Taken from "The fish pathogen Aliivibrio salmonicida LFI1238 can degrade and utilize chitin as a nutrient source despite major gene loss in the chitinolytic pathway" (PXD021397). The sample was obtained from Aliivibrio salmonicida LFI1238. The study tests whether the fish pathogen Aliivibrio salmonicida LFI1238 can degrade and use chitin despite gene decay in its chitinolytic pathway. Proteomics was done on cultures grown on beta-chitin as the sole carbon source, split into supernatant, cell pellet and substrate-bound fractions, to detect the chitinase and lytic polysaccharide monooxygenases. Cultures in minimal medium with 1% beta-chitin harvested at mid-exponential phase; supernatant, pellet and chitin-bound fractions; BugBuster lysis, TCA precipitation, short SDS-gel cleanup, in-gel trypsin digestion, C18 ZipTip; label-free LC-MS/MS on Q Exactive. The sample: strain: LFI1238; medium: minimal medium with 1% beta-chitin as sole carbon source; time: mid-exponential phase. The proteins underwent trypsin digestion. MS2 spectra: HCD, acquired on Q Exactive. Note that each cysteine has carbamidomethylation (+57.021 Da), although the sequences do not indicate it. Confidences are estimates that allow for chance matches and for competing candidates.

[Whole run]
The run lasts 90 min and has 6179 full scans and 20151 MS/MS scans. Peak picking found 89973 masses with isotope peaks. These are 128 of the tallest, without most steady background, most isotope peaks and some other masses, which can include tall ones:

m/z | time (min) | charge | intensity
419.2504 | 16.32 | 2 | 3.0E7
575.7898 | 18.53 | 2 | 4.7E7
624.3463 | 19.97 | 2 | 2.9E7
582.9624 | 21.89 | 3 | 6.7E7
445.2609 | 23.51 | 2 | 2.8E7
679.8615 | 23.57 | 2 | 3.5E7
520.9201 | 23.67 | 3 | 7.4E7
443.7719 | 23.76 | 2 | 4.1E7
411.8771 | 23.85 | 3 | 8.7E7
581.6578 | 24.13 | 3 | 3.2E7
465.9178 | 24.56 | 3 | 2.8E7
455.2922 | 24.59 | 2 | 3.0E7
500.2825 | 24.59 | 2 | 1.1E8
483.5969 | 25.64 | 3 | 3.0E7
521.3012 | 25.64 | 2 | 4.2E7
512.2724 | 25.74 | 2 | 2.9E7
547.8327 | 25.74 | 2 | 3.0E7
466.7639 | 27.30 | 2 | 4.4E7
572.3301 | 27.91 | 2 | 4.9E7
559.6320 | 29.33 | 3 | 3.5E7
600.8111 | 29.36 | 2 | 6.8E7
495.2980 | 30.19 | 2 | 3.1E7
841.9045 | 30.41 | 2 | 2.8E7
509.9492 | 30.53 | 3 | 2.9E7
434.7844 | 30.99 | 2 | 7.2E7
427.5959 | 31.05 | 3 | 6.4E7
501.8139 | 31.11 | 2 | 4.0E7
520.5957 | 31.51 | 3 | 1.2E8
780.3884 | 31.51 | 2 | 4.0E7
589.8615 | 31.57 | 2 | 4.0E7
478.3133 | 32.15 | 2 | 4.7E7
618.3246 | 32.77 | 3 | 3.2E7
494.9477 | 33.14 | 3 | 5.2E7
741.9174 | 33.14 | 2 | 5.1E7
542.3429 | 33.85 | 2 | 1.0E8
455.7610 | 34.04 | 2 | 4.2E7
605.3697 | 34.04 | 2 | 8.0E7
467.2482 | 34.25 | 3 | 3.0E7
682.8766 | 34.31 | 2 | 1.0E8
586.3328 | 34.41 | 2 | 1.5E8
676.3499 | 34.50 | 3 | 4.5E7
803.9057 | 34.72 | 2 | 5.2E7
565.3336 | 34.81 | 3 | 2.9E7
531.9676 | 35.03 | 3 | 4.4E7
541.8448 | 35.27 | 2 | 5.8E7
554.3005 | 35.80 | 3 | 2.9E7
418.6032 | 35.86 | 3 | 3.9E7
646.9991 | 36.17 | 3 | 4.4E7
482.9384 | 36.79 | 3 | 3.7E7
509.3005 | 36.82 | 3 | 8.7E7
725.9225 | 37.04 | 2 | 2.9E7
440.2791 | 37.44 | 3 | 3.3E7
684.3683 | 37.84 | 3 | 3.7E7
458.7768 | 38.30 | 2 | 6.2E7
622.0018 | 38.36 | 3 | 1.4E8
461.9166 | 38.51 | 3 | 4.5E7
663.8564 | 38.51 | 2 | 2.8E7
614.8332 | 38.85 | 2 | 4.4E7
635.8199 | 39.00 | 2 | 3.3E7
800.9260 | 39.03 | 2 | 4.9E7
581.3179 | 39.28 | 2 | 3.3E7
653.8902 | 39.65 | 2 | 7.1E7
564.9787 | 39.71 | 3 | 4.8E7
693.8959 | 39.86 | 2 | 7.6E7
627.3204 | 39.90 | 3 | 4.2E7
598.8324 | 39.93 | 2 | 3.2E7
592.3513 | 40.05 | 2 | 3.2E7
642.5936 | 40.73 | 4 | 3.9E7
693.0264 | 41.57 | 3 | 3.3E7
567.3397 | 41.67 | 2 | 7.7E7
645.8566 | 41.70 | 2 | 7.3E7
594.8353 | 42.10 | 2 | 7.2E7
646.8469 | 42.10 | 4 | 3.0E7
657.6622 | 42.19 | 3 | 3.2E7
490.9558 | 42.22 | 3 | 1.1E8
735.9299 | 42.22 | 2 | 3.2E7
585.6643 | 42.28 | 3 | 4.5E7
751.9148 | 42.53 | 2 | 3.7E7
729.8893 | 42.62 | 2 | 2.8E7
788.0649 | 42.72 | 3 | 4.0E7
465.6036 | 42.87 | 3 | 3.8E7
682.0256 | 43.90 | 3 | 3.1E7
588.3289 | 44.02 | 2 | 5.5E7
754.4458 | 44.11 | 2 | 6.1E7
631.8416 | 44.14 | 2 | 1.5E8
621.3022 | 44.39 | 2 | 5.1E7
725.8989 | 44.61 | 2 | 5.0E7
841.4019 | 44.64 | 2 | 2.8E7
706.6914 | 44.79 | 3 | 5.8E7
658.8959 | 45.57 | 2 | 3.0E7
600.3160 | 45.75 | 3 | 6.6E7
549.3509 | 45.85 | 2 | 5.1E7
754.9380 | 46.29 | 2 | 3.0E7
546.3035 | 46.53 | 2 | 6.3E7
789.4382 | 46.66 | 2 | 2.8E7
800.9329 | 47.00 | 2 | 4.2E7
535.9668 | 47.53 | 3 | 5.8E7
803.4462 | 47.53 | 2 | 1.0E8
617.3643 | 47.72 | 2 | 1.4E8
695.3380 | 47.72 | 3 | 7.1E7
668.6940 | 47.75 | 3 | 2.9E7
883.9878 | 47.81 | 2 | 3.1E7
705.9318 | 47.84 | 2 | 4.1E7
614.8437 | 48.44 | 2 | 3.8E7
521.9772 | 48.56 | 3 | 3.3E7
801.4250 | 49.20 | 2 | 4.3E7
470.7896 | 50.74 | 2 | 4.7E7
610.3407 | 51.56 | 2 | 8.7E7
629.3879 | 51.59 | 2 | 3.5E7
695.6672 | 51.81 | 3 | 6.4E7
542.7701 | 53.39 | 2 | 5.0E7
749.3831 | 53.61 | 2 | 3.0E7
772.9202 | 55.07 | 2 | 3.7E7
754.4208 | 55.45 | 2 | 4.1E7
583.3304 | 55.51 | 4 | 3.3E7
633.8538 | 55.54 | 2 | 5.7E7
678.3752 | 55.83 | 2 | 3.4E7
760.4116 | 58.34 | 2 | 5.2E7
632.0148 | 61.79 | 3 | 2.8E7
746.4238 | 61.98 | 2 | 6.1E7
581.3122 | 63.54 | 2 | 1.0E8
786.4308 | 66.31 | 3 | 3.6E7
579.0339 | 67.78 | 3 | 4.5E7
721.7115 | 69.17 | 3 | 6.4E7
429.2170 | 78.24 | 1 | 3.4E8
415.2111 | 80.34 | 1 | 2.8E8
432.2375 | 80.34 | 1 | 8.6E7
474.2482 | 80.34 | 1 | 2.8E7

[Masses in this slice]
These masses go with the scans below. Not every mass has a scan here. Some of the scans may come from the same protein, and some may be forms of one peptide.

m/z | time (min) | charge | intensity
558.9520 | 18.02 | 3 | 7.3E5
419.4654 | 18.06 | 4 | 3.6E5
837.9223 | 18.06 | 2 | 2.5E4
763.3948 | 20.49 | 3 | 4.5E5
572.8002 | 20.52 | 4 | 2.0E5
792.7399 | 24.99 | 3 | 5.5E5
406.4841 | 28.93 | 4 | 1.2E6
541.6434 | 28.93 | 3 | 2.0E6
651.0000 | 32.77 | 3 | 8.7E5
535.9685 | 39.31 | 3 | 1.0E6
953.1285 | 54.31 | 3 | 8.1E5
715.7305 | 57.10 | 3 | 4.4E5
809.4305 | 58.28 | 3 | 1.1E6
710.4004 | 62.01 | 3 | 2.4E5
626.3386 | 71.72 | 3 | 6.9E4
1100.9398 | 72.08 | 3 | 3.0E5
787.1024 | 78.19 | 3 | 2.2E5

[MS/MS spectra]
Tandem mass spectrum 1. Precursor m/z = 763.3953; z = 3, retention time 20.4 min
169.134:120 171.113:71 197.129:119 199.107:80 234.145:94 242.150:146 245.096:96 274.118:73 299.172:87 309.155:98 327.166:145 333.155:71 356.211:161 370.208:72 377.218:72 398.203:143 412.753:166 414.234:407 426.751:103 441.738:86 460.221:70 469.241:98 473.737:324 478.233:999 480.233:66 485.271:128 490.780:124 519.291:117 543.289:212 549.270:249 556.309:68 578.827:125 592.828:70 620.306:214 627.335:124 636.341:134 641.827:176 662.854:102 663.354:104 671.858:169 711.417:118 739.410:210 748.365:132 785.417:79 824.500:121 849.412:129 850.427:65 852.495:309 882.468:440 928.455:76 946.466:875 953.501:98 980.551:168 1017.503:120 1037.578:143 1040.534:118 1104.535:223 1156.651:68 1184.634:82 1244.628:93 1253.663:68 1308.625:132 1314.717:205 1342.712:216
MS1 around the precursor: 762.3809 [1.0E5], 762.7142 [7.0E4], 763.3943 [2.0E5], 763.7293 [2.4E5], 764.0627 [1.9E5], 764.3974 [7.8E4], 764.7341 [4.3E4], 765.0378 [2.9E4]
Interpretation: KREEPVLQGFSAPTQAAPM[+15.9949]SK
Estimated probability: 99%
Other possibilities: none
Protein: Ribonuclease E (rne, B6EIZ2)
Annotation:
m/z 234.145: y2 +SK
m/z 478.233: y4 +PM[+15.9949]
m/z 549.270: y5 +A
m/z 620.306: y6 +A
m/z 748.365: y7 +Q
m/z 849.412: y8 +T
m/z 946.466: y9 +P
m/z 473.737: y9++
m/z 1017.503: y10 +A
m/z 1104.535: y11 +S
m/z 1308.625: y13 +GF
m/z 543.289: b4
m/z 739.410: b6 +PV
m/z 370.208: b6++
m/z 852.495: b7 +L
m/z 426.751: b7++
m/z 980.551: b8 +Q
m/z 490.780: b8++
m/z 1037.578: b9 +G
m/z 519.291: b9++
m/z 1184.634: b10 +F
m/z 592.828: b10++
m/z 636.341: b11++ +S
m/z 1342.712: b12 +A
m/z 671.858: b12++
m/z 414.234: y4-CH4SO
m/z 460.221: y4-H2O
m/z 485.271: y5-CH4SO
m/z 556.309: y6-CH4SO
m/z 785.417: y8-CH4SO
m/z 882.468: y9-CH4SO
m/z 928.455: y9-H2O
m/z 441.738: y9-CH4SO++
m/z 953.501: y10-CH4SO
m/z 1040.534: y11-CH4SO
m/z 1244.628: y13-CH4SO
m/z 1253.663: b11-H2O
m/z 627.335: b11-H2O++
m/z 662.854: b12-H2O++
m/z 711.417: a6
m/z 824.500: a7
m/z 1156.651: a10
m/z 1314.717: a12
m/z 169.134: internal-PV-CO
m/z 171.113: internal-PT-CO
m/z 197.129: internal-PV
m/z 199.107: internal-PT
m/z 242.150: internal-LQ
m/z 245.096: internal-PM[+15.9949]
m/z 299.172: internal-LQG
m/z 309.155: internal-PTQ-H2O
m/z 327.166: internal-PTQ
m/z 333.155: internal-QGF
m/z 398.203: internal-APTQ
m/z 469.241: internal-PTQAA
m/z 663.354: b12-H2O++ M+1

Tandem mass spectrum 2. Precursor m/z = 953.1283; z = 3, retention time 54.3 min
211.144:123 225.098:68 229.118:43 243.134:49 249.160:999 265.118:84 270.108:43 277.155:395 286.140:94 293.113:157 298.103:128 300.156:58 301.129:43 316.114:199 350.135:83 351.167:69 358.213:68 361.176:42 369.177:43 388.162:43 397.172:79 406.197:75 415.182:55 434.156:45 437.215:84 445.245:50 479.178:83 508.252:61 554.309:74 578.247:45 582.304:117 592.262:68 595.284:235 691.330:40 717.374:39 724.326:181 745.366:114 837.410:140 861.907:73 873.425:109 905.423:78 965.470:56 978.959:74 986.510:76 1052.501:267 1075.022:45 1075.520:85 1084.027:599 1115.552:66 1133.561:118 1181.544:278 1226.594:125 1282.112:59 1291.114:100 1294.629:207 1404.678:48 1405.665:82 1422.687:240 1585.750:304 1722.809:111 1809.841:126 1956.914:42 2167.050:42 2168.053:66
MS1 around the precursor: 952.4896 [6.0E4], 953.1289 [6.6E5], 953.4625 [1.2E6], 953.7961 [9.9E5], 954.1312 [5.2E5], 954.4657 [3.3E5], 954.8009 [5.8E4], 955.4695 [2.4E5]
Interpretation: LYEGEVPLFSHYQIESQIESAFDR
Estimated probability: 99%
Other possibilities: none
Protein: Ribonuclease E (rne, B6EIZ2)
Annotation:
m/z 437.215: y3 +FDR
m/z 508.252: y4 +A
m/z 595.284: y5 +S
m/z 724.326: y6 +E
m/z 837.410: y7 +I
m/z 965.470: y8 +Q
m/z 1052.501: y9 +S
m/z 1181.544: y10 +E
m/z 1294.629: y11 +I
m/z 1422.687: y12 +Q
m/z 1585.750: y13 +Y
m/z 1722.809: y14 +H
m/z 861.907: y14++
m/z 1809.841: y15 +S
m/z 905.423: y15++
m/z 1956.914: y16 +F
m/z 978.959: y16++
m/z 2167.050: y18 +PL
m/z 1084.027: y18++
m/z 1133.561: y19++ +V
m/z 1226.594: y21++ +GE
m/z 1291.114: y22++ +E
m/z 277.155: b2 +LY
m/z 406.197: b3 +E
m/z 592.262: b5 +GE
m/z 691.330: b6 +V
m/z 1404.678: y12-H2O
m/z 1405.665: y12-NH3
m/z 1075.022: y18-H2O++
m/z 1075.520: y18-NH3++
m/z 1282.112: y22-H2O++
m/z 249.160: a2
m/z 211.144: internal-PL
m/z 225.098: internal-SH
m/z 229.118: internal-EV
m/z 243.134: internal-IE
m/z 265.118: internal-YE-CO
m/z 286.140: internal-GEV
m/z 293.113: internal-YE
m/z 298.103: internal-EGE-H2O
m/z 301.129: internal-HY
m/z 316.114: internal-EGE
m/z 350.135: internal-YEG
m/z 358.213: internal-PLF
m/z 388.162: internal-SHY
m/z 415.182: internal-EGEV
m/z 445.245: internal-PLFS
m/z 479.178: internal-YEGE
m/z 582.304: internal-PLFSH
m/z 745.366: internal-PLFSHY
m/z 2168.053: y18 M+1

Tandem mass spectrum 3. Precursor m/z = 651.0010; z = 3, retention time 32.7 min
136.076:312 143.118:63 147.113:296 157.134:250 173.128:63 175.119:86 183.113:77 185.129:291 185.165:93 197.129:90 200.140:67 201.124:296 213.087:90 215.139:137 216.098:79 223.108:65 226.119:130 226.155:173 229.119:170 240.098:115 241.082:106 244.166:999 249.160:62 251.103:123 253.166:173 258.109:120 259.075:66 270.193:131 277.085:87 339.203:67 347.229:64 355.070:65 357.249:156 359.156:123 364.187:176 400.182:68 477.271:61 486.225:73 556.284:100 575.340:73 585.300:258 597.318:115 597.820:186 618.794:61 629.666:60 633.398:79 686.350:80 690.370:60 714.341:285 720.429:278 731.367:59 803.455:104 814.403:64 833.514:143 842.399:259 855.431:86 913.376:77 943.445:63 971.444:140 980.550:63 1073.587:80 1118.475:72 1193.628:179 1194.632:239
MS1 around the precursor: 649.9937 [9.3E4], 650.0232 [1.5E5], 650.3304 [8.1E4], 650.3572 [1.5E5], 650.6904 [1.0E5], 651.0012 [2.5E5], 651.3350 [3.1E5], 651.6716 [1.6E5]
Interpretation: IREGEEQEM[+15.9949]LSYLLPK
Estimated probability: 99%
Other possibilities: none
Protein: Ribonuclease E (rne, B6EIZ2)
Annotation:
m/z 147.113: y1 +K
m/z 244.166: y2 +P
m/z 357.249: y3 +L
m/z 633.398: y5 +YL
m/z 720.429: y6 +S
m/z 833.514: y7 +L
m/z 980.550: y8 +M[+15.9949]
m/z 270.193: b2 +IR
m/z 585.300: b5 +EGE
m/z 714.341: b6 +E
m/z 842.399: b7 +Q
m/z 971.444: b8 +E
m/z 486.225: b8++
m/z 1118.475: b9 +M[+15.9949]
m/z 226.155: y2-H2O
m/z 253.166: b2-NH3
m/z 686.350: a6
m/z 814.403: a7
m/z 943.445: a8
m/z 629.666: p-CH4SO+++
m/z 173.128: internal-LS-CO
m/z 183.113: internal-LS-H2O
m/z 201.124: internal-LS
m/z 223.108: internal-SY-CO
m/z 240.098: internal-EQ-H2O
m/z 251.103: internal-SY
m/z 258.109: internal-EQ
m/z 259.075: internal-EM[+15.9949]-H2O
m/z 277.085: internal-EM[+15.9949]
m/z 364.187: internal-LSY
m/z 477.271: internal-LSYL
m/z 136.076: imm Y

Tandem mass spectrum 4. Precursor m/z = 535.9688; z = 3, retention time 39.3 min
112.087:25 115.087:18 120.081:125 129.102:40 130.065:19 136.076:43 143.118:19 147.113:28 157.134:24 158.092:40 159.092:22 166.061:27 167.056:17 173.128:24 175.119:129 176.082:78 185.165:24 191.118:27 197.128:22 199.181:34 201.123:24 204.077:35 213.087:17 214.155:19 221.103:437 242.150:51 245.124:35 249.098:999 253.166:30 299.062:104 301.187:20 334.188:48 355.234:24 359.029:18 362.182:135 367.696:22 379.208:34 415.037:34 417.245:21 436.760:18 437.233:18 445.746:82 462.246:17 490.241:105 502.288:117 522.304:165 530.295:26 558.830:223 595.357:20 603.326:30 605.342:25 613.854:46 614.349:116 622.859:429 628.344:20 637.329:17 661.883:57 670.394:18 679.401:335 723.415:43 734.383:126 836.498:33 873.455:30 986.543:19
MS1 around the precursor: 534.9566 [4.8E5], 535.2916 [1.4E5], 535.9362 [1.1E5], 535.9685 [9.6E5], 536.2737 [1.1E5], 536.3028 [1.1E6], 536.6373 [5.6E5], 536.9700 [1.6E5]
Interpretation: [-17.0265]-QHIQLIRPDFLSR
Estimated probability: 99%
Other possibilities: none
Protein: Ribonuclease E (rne, B6EIZ2)
Annotation:
m/z 175.119: y1 +R
m/z 522.304: y4 +FLS
m/z 637.329: y5 +D
m/z 734.383: y6 +P
m/z 367.696: y6++
m/z 445.746: y7++ +R
m/z 502.288: y8++ +I
m/z 558.830: y9++ +L
m/z 622.859: y10++ +Q
m/z 679.401: y11++ +I
m/z 249.098: b2 +[-17.0265]-QH
m/z 362.182: b3 +I
m/z 490.241: b4 +Q
m/z 603.326: b5 +L
m/z 436.760: b7++ +IR
m/z 158.092: y1-NH3
m/z 245.124: y2-NH3
m/z 873.455: y7-NH3
m/z 437.233: y7-NH3++
m/z 986.543: y8-NH3
m/z 613.854: y10-H2O++
m/z 614.349: y10-NH3++
m/z 670.394: y11-H2O++
m/z 221.103: a2
m/z 334.188: a3
m/z 462.246: a4
m/z 530.295: p-NH3+++
m/z 173.128: internal-LS-CO
m/z 201.123: internal-LS
m/z 213.087: internal-PD
m/z 214.155: internal-IQ-CO
m/z 242.150: internal-IQ
m/z 355.234: internal-IQL
m/z 379.208: internal-HIQ
m/z 112.087: imm R-NH3
m/z 120.081: imm F

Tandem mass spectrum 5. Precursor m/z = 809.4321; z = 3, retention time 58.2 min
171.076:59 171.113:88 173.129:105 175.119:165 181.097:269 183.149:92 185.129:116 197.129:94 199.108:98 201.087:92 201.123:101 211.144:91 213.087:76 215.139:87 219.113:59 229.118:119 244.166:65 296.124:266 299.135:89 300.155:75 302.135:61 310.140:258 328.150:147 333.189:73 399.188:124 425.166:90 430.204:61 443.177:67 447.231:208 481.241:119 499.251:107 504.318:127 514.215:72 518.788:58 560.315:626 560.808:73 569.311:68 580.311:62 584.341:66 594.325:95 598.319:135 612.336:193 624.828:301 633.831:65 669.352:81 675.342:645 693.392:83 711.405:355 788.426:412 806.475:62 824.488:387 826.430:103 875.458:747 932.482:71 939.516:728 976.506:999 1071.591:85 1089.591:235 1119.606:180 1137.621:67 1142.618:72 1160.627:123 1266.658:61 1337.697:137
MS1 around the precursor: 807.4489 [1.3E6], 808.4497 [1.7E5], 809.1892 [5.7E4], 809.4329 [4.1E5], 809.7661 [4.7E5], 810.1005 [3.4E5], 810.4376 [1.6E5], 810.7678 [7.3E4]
Interpretation: LPSGGSIVIDPTEALTSIDINSAR
Estimated probability: 85%
Other possibilities: PLSGGSIVIDPTEALTSIDINSAR (confidence 10%)
The order of two neighbouring residues is in doubt.
Protein: Ribonuclease E (rne, B6EIZ2)
Annotation (best match):
m/z 175.119: y1 +R
m/z 333.189: y3 +SA
m/z 447.231: y4 +N
m/z 560.315: y5 +I
m/z 675.342: y6 +D
m/z 788.426: y7 +I
m/z 875.458: y8 +S
m/z 976.506: y9 +T
m/z 1089.591: y10 +L
m/z 1160.627: y11 +A
m/z 211.144: b2 +LP
m/z 499.251: b6
m/z 612.336: b7 +I
m/z 711.405: b8 +V
m/z 824.488: b9 +I
m/z 939.516: b10 +D
m/z 1137.621: b12 +PT
m/z 1266.658: b13 +E
m/z 1337.697: b14 +A
m/z 430.204: y4-NH3
m/z 1142.618: y11-H2O
m/z 481.241: b6-H2O
m/z 594.325: b7-H2O
m/z 693.392: b8-H2O
m/z 806.475: b9-H2O
m/z 1119.606: b12-H2O
m/z 183.149: a2
m/z 584.341: a7
m/z 171.113: internal-PT-CO
m/z 173.129: internal-SI-CO
m/z 181.097: internal-PT-H2O
m/z 185.129: internal-AL
m/z 197.129: internal-LT-H2O
m/z 199.108: internal-PT
m/z 201.087: internal-EA
m/z 201.123: internal-SI
m/z 213.087: internal-DP
m/z 215.139: internal-LT
m/z 229.118: internal-ID
m/z 299.135: internal-PSGG
m/z 302.135: internal-TEA
m/z 310.140: internal-PTE-H2O
m/z 328.150: internal-PTE
m/z 399.188: internal-PTEA
m/z 443.177: internal-DPTE

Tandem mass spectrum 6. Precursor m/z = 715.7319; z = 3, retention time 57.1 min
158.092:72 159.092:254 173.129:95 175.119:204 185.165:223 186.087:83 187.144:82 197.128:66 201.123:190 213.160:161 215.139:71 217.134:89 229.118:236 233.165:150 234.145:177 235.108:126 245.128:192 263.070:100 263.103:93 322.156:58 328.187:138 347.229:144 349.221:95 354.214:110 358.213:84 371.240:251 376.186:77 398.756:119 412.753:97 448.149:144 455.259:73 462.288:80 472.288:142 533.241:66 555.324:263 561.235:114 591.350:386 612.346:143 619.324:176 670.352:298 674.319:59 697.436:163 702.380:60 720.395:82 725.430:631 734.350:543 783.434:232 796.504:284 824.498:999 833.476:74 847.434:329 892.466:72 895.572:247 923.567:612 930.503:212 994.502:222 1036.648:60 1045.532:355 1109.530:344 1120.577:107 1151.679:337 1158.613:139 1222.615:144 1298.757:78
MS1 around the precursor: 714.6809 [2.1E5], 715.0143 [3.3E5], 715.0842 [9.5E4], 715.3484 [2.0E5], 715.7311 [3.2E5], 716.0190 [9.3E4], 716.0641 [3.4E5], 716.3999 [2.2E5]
Interpretation: LRDLGGLVVIDFIDM[+15.9949]TPVR
Estimated probability: 99%
Other possibilities: none
Protein: Ribonuclease E (rne, B6EIZ2)
Annotation:
m/z 175.119: y1 +R
m/z 371.240: y3 +PV
m/z 472.288: y4 +T
m/z 619.324: y5 +M[+15.9949]
m/z 734.350: y6 +D
m/z 847.434: y7 +I
m/z 994.502: y8 +F
m/z 1109.530: y9 +D
m/z 1222.615: y10 +I
m/z 555.324: b5
m/z 612.346: b6 +G
m/z 725.430: b7 +L
m/z 824.498: b8 +V
m/z 412.753: b8++
m/z 923.567: b9 +V
m/z 462.288: b9++
m/z 1036.648: b10 +I
m/z 1151.679: b11 +D
m/z 1298.757: b12 +F
m/z 158.092: y1-NH3
m/z 354.214: y3-NH3
m/z 455.259: y4-NH3
m/z 670.352: y6-CH4SO
m/z 783.434: y7-CH4SO
m/z 930.503: y8-CH4SO
m/z 1045.532: y9-CH4SO
m/z 1158.613: y10-CH4SO
m/z 697.436: a7
m/z 796.504: a8
m/z 895.572: a9
m/z 185.165: internal-LV-CO
m/z 197.128: internal-PV
m/z 201.123: internal-DL-CO
m/z 213.160: internal-LV
m/z 229.118: internal-DL
m/z 235.108: internal-DF-CO
m/z 263.070: internal-DM[+15.9949]
m/z 263.103: internal-DF
m/z 328.187: internal-VID
m/z 376.186: internal-IDF
Probable second peptide in the scan: NADM[+15.9949]IIWYGNDLEPFLSK (3+), giving b2 186.087, y2 234.145, y3 347.229, b4 448.149, b5 561.235, y5 591.350, b6 674.319, y6 720.395, y7 833.476

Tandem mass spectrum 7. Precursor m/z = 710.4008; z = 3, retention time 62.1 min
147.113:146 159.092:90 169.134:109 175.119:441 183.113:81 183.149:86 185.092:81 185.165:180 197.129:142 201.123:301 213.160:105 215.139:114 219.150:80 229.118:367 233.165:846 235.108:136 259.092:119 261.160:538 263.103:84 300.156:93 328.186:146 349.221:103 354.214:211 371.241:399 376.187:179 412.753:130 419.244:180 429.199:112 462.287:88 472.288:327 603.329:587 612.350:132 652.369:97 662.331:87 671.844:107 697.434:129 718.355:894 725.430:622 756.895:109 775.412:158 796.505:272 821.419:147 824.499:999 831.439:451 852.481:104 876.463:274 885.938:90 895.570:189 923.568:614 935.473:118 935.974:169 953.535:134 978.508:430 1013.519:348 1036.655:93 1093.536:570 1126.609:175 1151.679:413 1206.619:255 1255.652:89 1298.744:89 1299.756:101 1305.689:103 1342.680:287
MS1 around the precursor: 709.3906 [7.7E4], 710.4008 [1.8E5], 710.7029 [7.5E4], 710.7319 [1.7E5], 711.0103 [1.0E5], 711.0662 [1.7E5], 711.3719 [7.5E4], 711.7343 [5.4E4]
Against scan 6, the neutral mass is about 15.99 Da lighter. Recurring here: that scan's b9, b9++, b10, b11, b12, y1, y3 and y4. Moved by the same mass: that scan's y5 to 603.329, y6 to 718.355, y7 to 831.439, y8 to 978.508, y9 to 1093.536.
Interpretation: LRDLGGLVVIDFIDMTPVR
Estimated probability: 99%
Other possibilities: none
Protein: Ribonuclease E (rne, B6EIZ2)
Annotation:
m/z 175.119: y1 +R
m/z 371.241: y3 +PV
m/z 472.288: y4 +T
m/z 603.329: y5 +M
m/z 718.355: y6 +D
m/z 831.439: y7 +I
m/z 978.508: y8 +F
m/z 1093.536: y9 +D
m/z 1206.619: y10 +I
m/z 1305.689: y11 +V
m/z 612.350: b6
m/z 725.430: b7 +L
m/z 824.499: b8 +V
m/z 412.753: b8++
m/z 923.568: b9 +V
m/z 462.287: b9++
m/z 1036.655: b10 +I
m/z 1151.679: b11 +D
m/z 1298.744: b12 +F
m/z 354.214: y3-NH3
m/z 697.434: a7
m/z 796.505: a8
m/z 895.570: a9
m/z 169.134: internal-PV-CO
m/z 185.165: internal-LV-CO
m/z 197.129: internal-PV
m/z 201.123: internal-DL-CO
m/z 213.160: internal-LV
m/z 229.118: internal-DL
m/z 233.165: internal-FI-CO
m/z 235.108: internal-DF-CO
m/z 261.160: internal-FI
m/z 263.103: internal-DF
m/z 328.186: internal-VID
m/z 376.187: internal-IDF
m/z 1299.756: b12 M+1

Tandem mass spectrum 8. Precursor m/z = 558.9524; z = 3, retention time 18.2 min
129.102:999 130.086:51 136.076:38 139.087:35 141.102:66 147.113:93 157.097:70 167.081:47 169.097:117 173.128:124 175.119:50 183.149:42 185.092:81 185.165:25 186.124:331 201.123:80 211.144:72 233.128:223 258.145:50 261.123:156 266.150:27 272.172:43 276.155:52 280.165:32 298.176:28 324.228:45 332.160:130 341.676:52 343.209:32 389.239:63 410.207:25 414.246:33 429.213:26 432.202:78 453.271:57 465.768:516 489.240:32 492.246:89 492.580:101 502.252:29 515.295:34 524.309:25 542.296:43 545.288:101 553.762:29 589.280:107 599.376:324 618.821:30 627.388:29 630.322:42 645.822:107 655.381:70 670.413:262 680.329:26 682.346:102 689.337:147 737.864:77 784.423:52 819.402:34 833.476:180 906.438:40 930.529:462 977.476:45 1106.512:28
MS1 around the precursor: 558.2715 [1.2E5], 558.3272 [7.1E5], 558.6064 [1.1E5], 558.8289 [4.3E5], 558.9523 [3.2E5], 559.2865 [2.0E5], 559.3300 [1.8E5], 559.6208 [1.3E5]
Interpretation: LSPSLAEASHHICPR
Estimated probability: 99%
Other possibilities: none
Protein: Ribonuclease E (rne, B6EIZ2)
Annotation:
m/z 175.119: y1 +R
m/z 272.172: y2 +P
m/z 432.202: y3 +C
m/z 545.288: y4 +I
m/z 682.346: y5 +H
m/z 341.676: y5++
m/z 819.402: y6 +H
m/z 410.207: y6++
m/z 906.438: y7 +S
m/z 977.476: y8 +A
m/z 489.240: y8++
m/z 1106.512: y9 +E
m/z 553.762: y9++
m/z 589.280: y10++ +A
m/z 645.822: y11++ +L
m/z 689.337: y12++ +S
m/z 737.864: y13++ +P
m/z 492.246: y13+++
m/z 201.123: b2 +LS
m/z 298.176: b3 +P
m/z 680.329: y12-H2O++
m/z 280.165: b3-H2O
m/z 173.128: a2
m/z 492.580: y13+++ M+1
Probable second peptide in the scan: GKPYAPLLEK (2+), giving y1 147.113, b2 186.124, y2 276.155, y3 389.239, y5 599.376, y6 670.413, y7 833.476, y8 930.529

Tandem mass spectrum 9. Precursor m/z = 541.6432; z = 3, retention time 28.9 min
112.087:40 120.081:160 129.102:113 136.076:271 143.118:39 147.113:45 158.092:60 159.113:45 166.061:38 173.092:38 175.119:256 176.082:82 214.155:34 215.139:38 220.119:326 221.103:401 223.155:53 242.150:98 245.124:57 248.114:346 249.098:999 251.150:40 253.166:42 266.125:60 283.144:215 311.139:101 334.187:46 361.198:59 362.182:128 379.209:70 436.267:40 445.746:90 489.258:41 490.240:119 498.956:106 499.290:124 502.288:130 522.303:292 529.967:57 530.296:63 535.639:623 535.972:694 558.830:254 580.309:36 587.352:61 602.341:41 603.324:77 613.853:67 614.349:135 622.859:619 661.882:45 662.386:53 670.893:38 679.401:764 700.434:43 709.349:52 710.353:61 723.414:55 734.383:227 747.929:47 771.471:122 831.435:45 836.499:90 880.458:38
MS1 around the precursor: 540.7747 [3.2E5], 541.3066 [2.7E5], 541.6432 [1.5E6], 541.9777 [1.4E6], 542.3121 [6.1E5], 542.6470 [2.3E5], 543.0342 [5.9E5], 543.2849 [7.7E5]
Against scan 4, this peptide measures about 17.02 Da heavier. Shared peaks include that scan's y1, y4, y6, y7++, y8++, y9++, y10++ and y11++. Moved by the same mass: scan 4's b2 to 266.125, b3 to 379.209.
Interpretation: QHIQLIRPDFLSR
Estimated probability: 99%
Other possibilities: none
Protein: Ribonuclease E (rne, B6EIZ2)
Annotation:
m/z 175.119: y1 +R
m/z 522.303: y4 +FLS
m/z 734.383: y6 +PD
m/z 445.746: y7++ +R
m/z 502.288: y8++ +I
m/z 558.830: y9++ +L
m/z 622.859: y10++ +Q
m/z 679.401: y11++ +I
m/z 747.929: y12++ +H
m/z 498.956: y12+++
m/z 266.125: b2 +QH
m/z 379.209: b3 +I
m/z 158.092: y1-NH3
m/z 245.124: y2-NH3
m/z 613.853: y10-H2O++
m/z 614.349: y10-NH3++
m/z 670.893: y11-NH3++
m/z 248.114: b2-H2O
m/z 249.098: b2-NH3
m/z 361.198: b3-H2O
m/z 362.182: b3-NH3
m/z 489.258: b4-H2O
m/z 490.240: b4-NH3
m/z 602.341: b5-H2O
m/z 603.324: b5-NH3
m/z 436.267: b7-H2O++
m/z 535.639: p-H2O+++
m/z 535.972: p-NH3+++
m/z 214.155: internal-IQ-CO
m/z 223.155: internal-HI-CO
m/z 242.150: internal-IQ
m/z 251.150: internal-HI
m/z 112.087: imm R-NH3
m/z 120.081: imm F
m/z 499.290: y12+++ M+1

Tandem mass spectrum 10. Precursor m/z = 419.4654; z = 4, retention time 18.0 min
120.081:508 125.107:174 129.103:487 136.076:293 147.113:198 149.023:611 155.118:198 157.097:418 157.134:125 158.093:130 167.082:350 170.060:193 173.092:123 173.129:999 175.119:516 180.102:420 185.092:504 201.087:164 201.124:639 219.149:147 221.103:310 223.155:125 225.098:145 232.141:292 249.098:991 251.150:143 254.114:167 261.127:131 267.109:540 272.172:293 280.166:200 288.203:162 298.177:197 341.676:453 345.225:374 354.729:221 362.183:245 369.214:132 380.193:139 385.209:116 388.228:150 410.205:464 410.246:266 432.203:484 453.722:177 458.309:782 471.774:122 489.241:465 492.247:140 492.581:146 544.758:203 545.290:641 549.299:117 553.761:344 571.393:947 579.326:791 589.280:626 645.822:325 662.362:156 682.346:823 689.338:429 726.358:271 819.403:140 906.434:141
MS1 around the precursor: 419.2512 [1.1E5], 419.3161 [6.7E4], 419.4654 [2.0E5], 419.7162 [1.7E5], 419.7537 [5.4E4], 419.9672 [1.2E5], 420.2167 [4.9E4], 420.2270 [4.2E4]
The same neutral mass as scan 8, in a different charge state and at about the same time. The peaks in common include that scan's y6++, y7, y8++, y9++, y10++, y11++, y12++ and y13+++.
Interpretation: LSPSLAEASHHICPR
Estimated probability: 99%
Other possibilities: none
Protein: Ribonuclease E (rne, B6EIZ2)
Annotation:
m/z 175.119: y1 +R
m/z 272.172: y2 +P
m/z 432.203: y3 +C
m/z 545.290: y4 +I
m/z 682.346: y5 +H
m/z 341.676: y5++
m/z 819.403: y6 +H
m/z 410.205: y6++
m/z 906.434: y7 +S
m/z 453.722: y7++
m/z 489.241: y8++ +A
m/z 553.761: y9++ +E
m/z 589.280: y10++ +A
m/z 645.822: y11++ +L
m/z 689.338: y12++ +S
m/z 492.247: y13+++ +P
m/z 201.124: b2 +LS
m/z 298.177: b3 +P
m/z 385.209: b4 +S
m/z 158.093: y1-NH3
m/z 544.758: y9-H2O++
m/z 280.166: b3-H2O
m/z 173.129: a2
m/z 157.097: internal-SP-CO
m/z 167.082: internal-SP-H2O
m/z 173.092: internal-AE-CO
m/z 185.092: internal-SP
m/z 201.087: internal-AE
m/z 223.155: internal-HI-CO
m/z 225.098: internal-SH
m/z 251.150: internal-HI
m/z 369.214: internal-PSLA
m/z 492.581: y13+++ M+1
Probable second peptide in the scan: EHILLGR (2+), giving y2 232.141, b2 267.109, y3 345.225, b3 380.193, y4 458.309, y5 571.393

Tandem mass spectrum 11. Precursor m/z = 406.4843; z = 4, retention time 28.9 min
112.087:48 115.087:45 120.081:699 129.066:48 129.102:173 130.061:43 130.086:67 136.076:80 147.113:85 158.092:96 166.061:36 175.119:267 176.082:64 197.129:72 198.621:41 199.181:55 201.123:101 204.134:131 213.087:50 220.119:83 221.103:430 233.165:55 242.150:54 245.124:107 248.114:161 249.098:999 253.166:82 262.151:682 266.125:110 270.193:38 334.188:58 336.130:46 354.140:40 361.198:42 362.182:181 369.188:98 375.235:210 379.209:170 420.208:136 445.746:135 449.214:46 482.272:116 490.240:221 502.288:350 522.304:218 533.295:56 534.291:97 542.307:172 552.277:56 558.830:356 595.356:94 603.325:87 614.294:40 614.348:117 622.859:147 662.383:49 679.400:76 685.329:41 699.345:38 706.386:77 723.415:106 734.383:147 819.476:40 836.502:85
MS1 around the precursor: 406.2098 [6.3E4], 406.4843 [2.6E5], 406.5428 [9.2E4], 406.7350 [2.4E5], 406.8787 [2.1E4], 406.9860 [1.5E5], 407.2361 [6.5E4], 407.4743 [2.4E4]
Same neutral mass as scan 9, at another charge and at about the same time. Recurring here: scan 9's y1, y4, y6, y7++, y8++, y9++, y10++ and y11++.
Interpretation: QHIQLIRPDFLSR
Estimated probability: 99%
Other possibilities: none
Protein: Ribonuclease E (rne, B6EIZ2)
Annotation:
m/z 175.119: y1 +R
m/z 262.151: y2 +S
m/z 375.235: y3 +L
m/z 522.304: y4 +F
m/z 734.383: y6 +PD
m/z 445.746: y7++ +R
m/z 502.288: y8++ +I
m/z 558.830: y9++ +L
m/z 622.859: y10++ +Q
m/z 679.400: y11++ +I
m/z 266.125: b2 +QH
m/z 379.209: b3 +I
m/z 158.092: y1-NH3
m/z 245.124: y2-NH3
m/z 614.348: y10-NH3++
m/z 248.114: b2-H2O
m/z 249.098: b2-NH3
m/z 361.198: b3-H2O
m/z 362.182: b3-NH3
m/z 490.240: b4-NH3
m/z 603.325: b5-NH3
m/z 542.307: b9-H2O++
m/z 201.123: internal-LS
m/z 213.087: internal-PD
m/z 242.150: internal-IQ
m/z 270.193: internal-IR
m/z 369.188: internal-RPD
m/z 482.272: internal-IRPD
m/z 112.087: imm R-NH3
m/z 120.081: imm F

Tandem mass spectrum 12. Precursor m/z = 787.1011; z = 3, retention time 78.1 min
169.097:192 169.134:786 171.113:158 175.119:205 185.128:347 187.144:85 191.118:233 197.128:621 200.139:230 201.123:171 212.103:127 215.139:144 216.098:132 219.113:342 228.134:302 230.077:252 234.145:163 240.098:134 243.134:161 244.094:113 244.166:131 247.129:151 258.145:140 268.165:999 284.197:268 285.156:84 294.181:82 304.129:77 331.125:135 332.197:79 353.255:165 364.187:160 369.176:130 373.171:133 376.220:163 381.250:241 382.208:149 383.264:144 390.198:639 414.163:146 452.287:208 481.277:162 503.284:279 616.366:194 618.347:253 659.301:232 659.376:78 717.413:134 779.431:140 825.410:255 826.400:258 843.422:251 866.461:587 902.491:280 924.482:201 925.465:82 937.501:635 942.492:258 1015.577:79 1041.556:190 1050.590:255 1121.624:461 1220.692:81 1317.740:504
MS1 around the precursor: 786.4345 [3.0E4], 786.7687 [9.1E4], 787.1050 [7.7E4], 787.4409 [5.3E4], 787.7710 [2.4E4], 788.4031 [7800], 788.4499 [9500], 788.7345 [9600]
Interpretation: DNTTQVLAVVPVAIASYLLNEK selected as M+1
Estimated probability: 99%
Other possibilities: none
Protein: Ribonuclease E (rne, B6EIZ2)
Annotation:
m/z 390.198: y3 +NEK
m/z 503.284: y4 +L
m/z 616.366: y5 +L
m/z 779.431: y6 +Y
m/z 866.461: y7 +S
m/z 937.501: y8 +A
m/z 1050.590: y9 +I
m/z 1121.624: y10 +A
m/z 1220.692: y11 +V
m/z 1317.740: y12 +P
m/z 659.376: y12++
m/z 230.077: b2 +DN
m/z 331.125: b3 +T
m/z 659.301: b6 +TQV
m/z 843.422: b8 +LA
m/z 942.492: b9 +V
m/z 1041.556: b10 +V
m/z 258.145: y2-H2O
m/z 373.171: y3-NH3
m/z 414.163: b4-H2O
m/z 825.410: b8-H2O
m/z 826.400: b8-NH3
m/z 924.482: b9-H2O
m/z 925.465: b9-NH3
m/z 169.134: internal-VP-CO
m/z 171.113: internal-AV
m/z 185.128: internal-LA
m/z 197.128: internal-VP
m/z 200.139: internal-QV-CO
m/z 216.098: internal-NT
m/z 228.134: internal-QV
m/z 244.094: internal-NE
m/z 268.165: internal-PVA
m/z 284.197: internal-VLA
m/z 364.187: internal-SYL
m/z 381.250: internal-PVAI
m/z 383.264: internal-VLAV
m/z 452.287: internal-PVAIA

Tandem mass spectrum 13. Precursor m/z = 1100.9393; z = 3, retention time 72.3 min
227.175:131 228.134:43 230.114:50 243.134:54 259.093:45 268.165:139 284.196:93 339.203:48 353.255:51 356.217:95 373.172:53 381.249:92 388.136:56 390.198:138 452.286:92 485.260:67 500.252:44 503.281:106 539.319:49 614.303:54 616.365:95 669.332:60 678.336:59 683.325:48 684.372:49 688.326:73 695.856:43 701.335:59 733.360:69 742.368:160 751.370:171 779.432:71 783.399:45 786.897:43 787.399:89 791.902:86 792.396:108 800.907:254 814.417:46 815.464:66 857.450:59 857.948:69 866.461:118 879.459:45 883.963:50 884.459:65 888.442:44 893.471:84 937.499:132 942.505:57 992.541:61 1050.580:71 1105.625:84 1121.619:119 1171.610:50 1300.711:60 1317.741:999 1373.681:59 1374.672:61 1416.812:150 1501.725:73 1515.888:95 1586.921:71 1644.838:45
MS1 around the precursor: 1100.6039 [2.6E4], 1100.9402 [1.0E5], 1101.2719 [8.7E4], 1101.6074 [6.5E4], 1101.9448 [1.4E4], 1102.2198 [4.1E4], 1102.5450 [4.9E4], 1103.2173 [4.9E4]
Interpretation: LIEEESLKDNTTQVLAVVPVAIASYLLNEK selected as M+1
Estimated probability: 99%
Other possibilities: none
Protein: Ribonuclease E (rne, B6EIZ2)
Annotation:
m/z 390.198: y3 +NEK
m/z 503.281: y4 +L
m/z 616.365: y5 +L
m/z 779.432: y6 +Y
m/z 866.461: y7 +S
m/z 937.499: y8 +A
m/z 1050.580: y9 +I
m/z 1121.619: y10 +A
m/z 1317.741: y12 +PV
m/z 1416.812: y13 +V
m/z 1515.888: y14 +V
m/z 1586.921: y15 +A
m/z 227.175: b2 +LI
m/z 356.217: b3 +E
m/z 485.260: b4 +E
m/z 614.303: b5 +E
m/z 701.335: b6 +S
m/z 814.417: b7 +L
m/z 942.505: b8 +K
m/z 1373.681: b12
m/z 1501.725: b13 +Q
m/z 751.370: b13++
m/z 800.907: b14++ +V
m/z 857.450: b15++ +L
m/z 373.172: y3-NH3
m/z 1300.711: y12-NH3
m/z 683.325: b6-H2O
m/z 678.336: b12-H2O++
m/z 742.368: b13-H2O++
m/z 791.902: b14-H2O++
m/z 792.396: b14-NH3++
m/z 883.963: b16-H2O++
m/z 884.459: b16-NH3++
m/z 228.134: internal-QV
m/z 230.114: internal-TQ
m/z 243.134: internal-IE
m/z 259.093: internal-EE
m/z 268.165: internal-PVA
m/z 284.196: internal-VLA
m/z 381.249: internal-PVAI
m/z 388.136: internal-EEE
m/z 452.286: internal-PVAIA
m/z 539.319: internal-PVAIAS
m/z 857.948: b15++ M+1

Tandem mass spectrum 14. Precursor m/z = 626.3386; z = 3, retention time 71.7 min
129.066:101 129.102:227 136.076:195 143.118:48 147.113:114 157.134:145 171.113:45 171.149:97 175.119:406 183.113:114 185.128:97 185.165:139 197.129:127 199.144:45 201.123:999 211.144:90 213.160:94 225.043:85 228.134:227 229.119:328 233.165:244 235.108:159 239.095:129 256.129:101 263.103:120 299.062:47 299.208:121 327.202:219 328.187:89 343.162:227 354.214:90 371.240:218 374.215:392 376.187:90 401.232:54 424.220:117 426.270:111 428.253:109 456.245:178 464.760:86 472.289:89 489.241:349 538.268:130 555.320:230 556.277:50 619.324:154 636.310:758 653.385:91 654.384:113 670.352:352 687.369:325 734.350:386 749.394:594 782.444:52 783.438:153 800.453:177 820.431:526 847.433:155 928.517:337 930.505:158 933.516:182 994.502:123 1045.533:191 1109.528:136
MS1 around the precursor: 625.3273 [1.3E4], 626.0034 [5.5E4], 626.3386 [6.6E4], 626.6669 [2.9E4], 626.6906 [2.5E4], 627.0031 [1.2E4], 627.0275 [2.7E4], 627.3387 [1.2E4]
Interpretation: DLGGLVVIDFIDM[+15.9949]TPVR selected as M+1
Estimated probability: 99%
Other possibilities: none
Protein: Ribonuclease E (rne, B6EIZ2)
Annotation:
m/z 175.119: y1 +R
m/z 371.240: y3 +PV
m/z 472.289: y4 +T
m/z 619.324: y5 +M[+15.9949]
m/z 734.350: y6 +D
m/z 847.433: y7 +I
m/z 424.220: y7++
m/z 994.502: y8 +F
m/z 1109.528: y9 +D
m/z 229.119: b2 +DL
m/z 343.162: b4 +GG
m/z 456.245: b5 +L
m/z 654.384: b7 +VV
m/z 354.214: y3-NH3
m/z 228.134: y4-NH3++
m/z 670.352: y6-CH4SO
m/z 783.438: y7-CH4SO
m/z 930.505: y8-CH4SO
m/z 489.241: y8-NH3++
m/z 1045.533: y9-CH4SO
m/z 201.123: a2
m/z 428.253: a5
m/z 327.202: internal-GGLV
m/z 328.187: internal-VID
m/z 376.187: internal-IDF

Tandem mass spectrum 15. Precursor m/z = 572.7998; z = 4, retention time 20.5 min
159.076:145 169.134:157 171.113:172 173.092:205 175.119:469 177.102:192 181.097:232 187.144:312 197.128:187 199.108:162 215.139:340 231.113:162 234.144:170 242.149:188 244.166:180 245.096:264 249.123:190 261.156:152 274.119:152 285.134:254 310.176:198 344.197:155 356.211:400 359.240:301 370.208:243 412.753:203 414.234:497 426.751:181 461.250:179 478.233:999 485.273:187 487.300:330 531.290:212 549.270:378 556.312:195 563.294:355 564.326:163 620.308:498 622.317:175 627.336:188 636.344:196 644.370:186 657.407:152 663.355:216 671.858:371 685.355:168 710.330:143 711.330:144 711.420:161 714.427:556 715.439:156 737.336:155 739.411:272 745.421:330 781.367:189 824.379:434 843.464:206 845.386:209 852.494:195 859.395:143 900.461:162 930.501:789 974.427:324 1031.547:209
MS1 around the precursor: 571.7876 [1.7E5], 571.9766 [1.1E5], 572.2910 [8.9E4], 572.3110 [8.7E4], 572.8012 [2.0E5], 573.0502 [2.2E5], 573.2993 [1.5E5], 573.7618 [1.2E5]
Same neutral mass as scan 1, at another charge and at about the same time. The peaks in common include that scan's b7, b7++, b11++, b12++, y2, y4, y5 and y6.
Interpretation: KREEPVLQGFSAPTQAAPM[+15.9949]SK
Estimated probability: 90%
Other possibilities: none
Protein: Ribonuclease E (rne, B6EIZ2)
Annotation:
m/z 234.144: y2 +SK
m/z 478.233: y4 +PM[+15.9949]
m/z 549.270: y5 +A
m/z 620.308: y6 +A
m/z 739.411: b6
m/z 370.208: b6++
m/z 852.494: b7 +L
m/z 426.751: b7++
m/z 636.344: b11++
m/z 671.858: b12++ +A
m/z 414.234: y4-CH4SO
m/z 485.273: y5-CH4SO
m/z 556.312: y6-CH4SO
m/z 710.330: y14-NH3++
m/z 627.336: b11-H2O++
Probable second peptide in the scan: ITSEGGIAAGIR (2+), giving y1 175.119, b2 215.139, y5 487.300, y7 657.407, y8 714.427, y9 843.464, y10 930.501, y11 1031.547

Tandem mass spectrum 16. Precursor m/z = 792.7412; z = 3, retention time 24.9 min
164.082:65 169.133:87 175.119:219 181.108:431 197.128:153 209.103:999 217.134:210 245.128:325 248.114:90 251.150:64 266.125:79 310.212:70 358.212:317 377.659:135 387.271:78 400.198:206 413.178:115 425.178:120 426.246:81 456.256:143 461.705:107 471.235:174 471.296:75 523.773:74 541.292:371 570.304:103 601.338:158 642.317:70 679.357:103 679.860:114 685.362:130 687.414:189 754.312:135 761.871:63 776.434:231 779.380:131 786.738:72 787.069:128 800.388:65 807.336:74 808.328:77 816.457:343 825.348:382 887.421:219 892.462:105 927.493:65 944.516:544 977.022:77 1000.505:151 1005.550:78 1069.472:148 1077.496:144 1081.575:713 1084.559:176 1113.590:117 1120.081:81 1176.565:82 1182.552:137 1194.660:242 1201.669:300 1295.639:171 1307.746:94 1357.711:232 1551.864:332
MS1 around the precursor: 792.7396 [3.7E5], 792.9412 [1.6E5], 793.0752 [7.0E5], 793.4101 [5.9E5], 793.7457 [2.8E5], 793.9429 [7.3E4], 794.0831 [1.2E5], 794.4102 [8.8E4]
Interpretation: HASESNQAPFLIHQESNVIVR
Estimated probability: 99%
Other possibilities: none
Protein: Ribonuclease E (rne, B6EIZ2)
Annotation:
m/z 175.119: y1 +R
m/z 387.271: y3 +IV
m/z 687.414: y6 +SNV
m/z 816.457: y7 +E
m/z 944.516: y8 +Q
m/z 1081.575: y9 +H
m/z 541.292: y9++
m/z 1194.660: y10 +I
m/z 1307.746: y11 +L
m/z 1551.864: y13 +PF
m/z 776.434: y13++
m/z 1084.559: y19++
m/z 1120.081: y20++ +A
m/z 209.103: b2 +HA
m/z 425.178: b4 +SE
m/z 754.312: b7 +SNQ
m/z 377.659: b7++
m/z 825.348: b8 +A
m/z 413.178: b8++
m/z 461.705: b9++ +P
m/z 1069.472: b10 +F
m/z 1182.552: b11 +L
m/z 1295.639: b12 +I
m/z 927.493: y8-NH3
m/z 807.336: b8-H2O
m/z 808.328: b8-NH3
m/z 181.108: a2
m/z 786.738: p-H2O+++
m/z 787.069: p-NH3+++
m/z 217.134: internal-PF-CO
m/z 245.128: internal-PF
m/z 251.150: internal-IH
m/z 266.125: internal-HQ
m/z 358.212: internal-PFL
m/z 471.296: internal-PFLI
Probable second peptide in the scan: YVHAVAESYGVPVILHTDHAAK (3+), giving b3 400.198, y4 426.246, b4 471.235, b5 570.304, y6 642.317, y7 779.380, y8 892.462, y9 1005.550, b10 1077.496, b11 1176.565, y11 1201.669

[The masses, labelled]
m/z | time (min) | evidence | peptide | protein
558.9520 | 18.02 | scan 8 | LSPSLAEASHHICPR | rne
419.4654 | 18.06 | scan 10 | LSPSLAEASHHICPR | rne
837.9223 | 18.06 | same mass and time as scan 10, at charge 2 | LSPSLAEASHHICPR | rne
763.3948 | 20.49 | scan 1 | KREEPVLQGFSAPTQAAPM[+15.9949]SK | rne
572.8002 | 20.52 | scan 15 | KREEPVLQGFSAPTQAAPM[+15.9949]SK | rne
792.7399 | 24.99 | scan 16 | HASESNQAPFLIHQESNVIVR | rne
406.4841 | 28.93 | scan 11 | QHIQLIRPDFLSR | rne
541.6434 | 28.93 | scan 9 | QHIQLIRPDFLSR | rne
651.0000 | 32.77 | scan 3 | IREGEEQEM[+15.9949]LSYLLPK | rne
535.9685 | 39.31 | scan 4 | [-17.0265]-QHIQLIRPDFLSR | rne
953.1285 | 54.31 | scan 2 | LYEGEVPLFSHYQIESQIESAFDR | rne
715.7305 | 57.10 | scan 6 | LRDLGGLVVIDFIDM[+15.9949]TPVR | rne
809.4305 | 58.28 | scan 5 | LPSGGSIVIDPTEALTSIDINSAR | rne
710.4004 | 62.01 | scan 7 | LRDLGGLVVIDFIDMTPVR | rne
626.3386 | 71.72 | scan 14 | DLGGLVVIDFIDM[+15.9949]TPVR selected as M+1 | rne
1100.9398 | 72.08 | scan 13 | LIEEESLKDNTTQVLAVVPVAIASYLLNEK selected as M+1 | rne
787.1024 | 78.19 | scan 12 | DNTTQVLAVVPVAIASYLLNEK selected as M+1 | rne

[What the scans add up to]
- Scans 1, 2, 3, 4, 5, 6, 7, 8, 9, 10, 11, 12, 13, 14, 15 and 16: 11 peptides of Ribonuclease E (rne, B6EIZ2). These scans cover residues 196-216, 242-254, 257-280, 284-307, 335-353, 391-405, 425-454, 487-502 and 524-544 of its 1015 residues.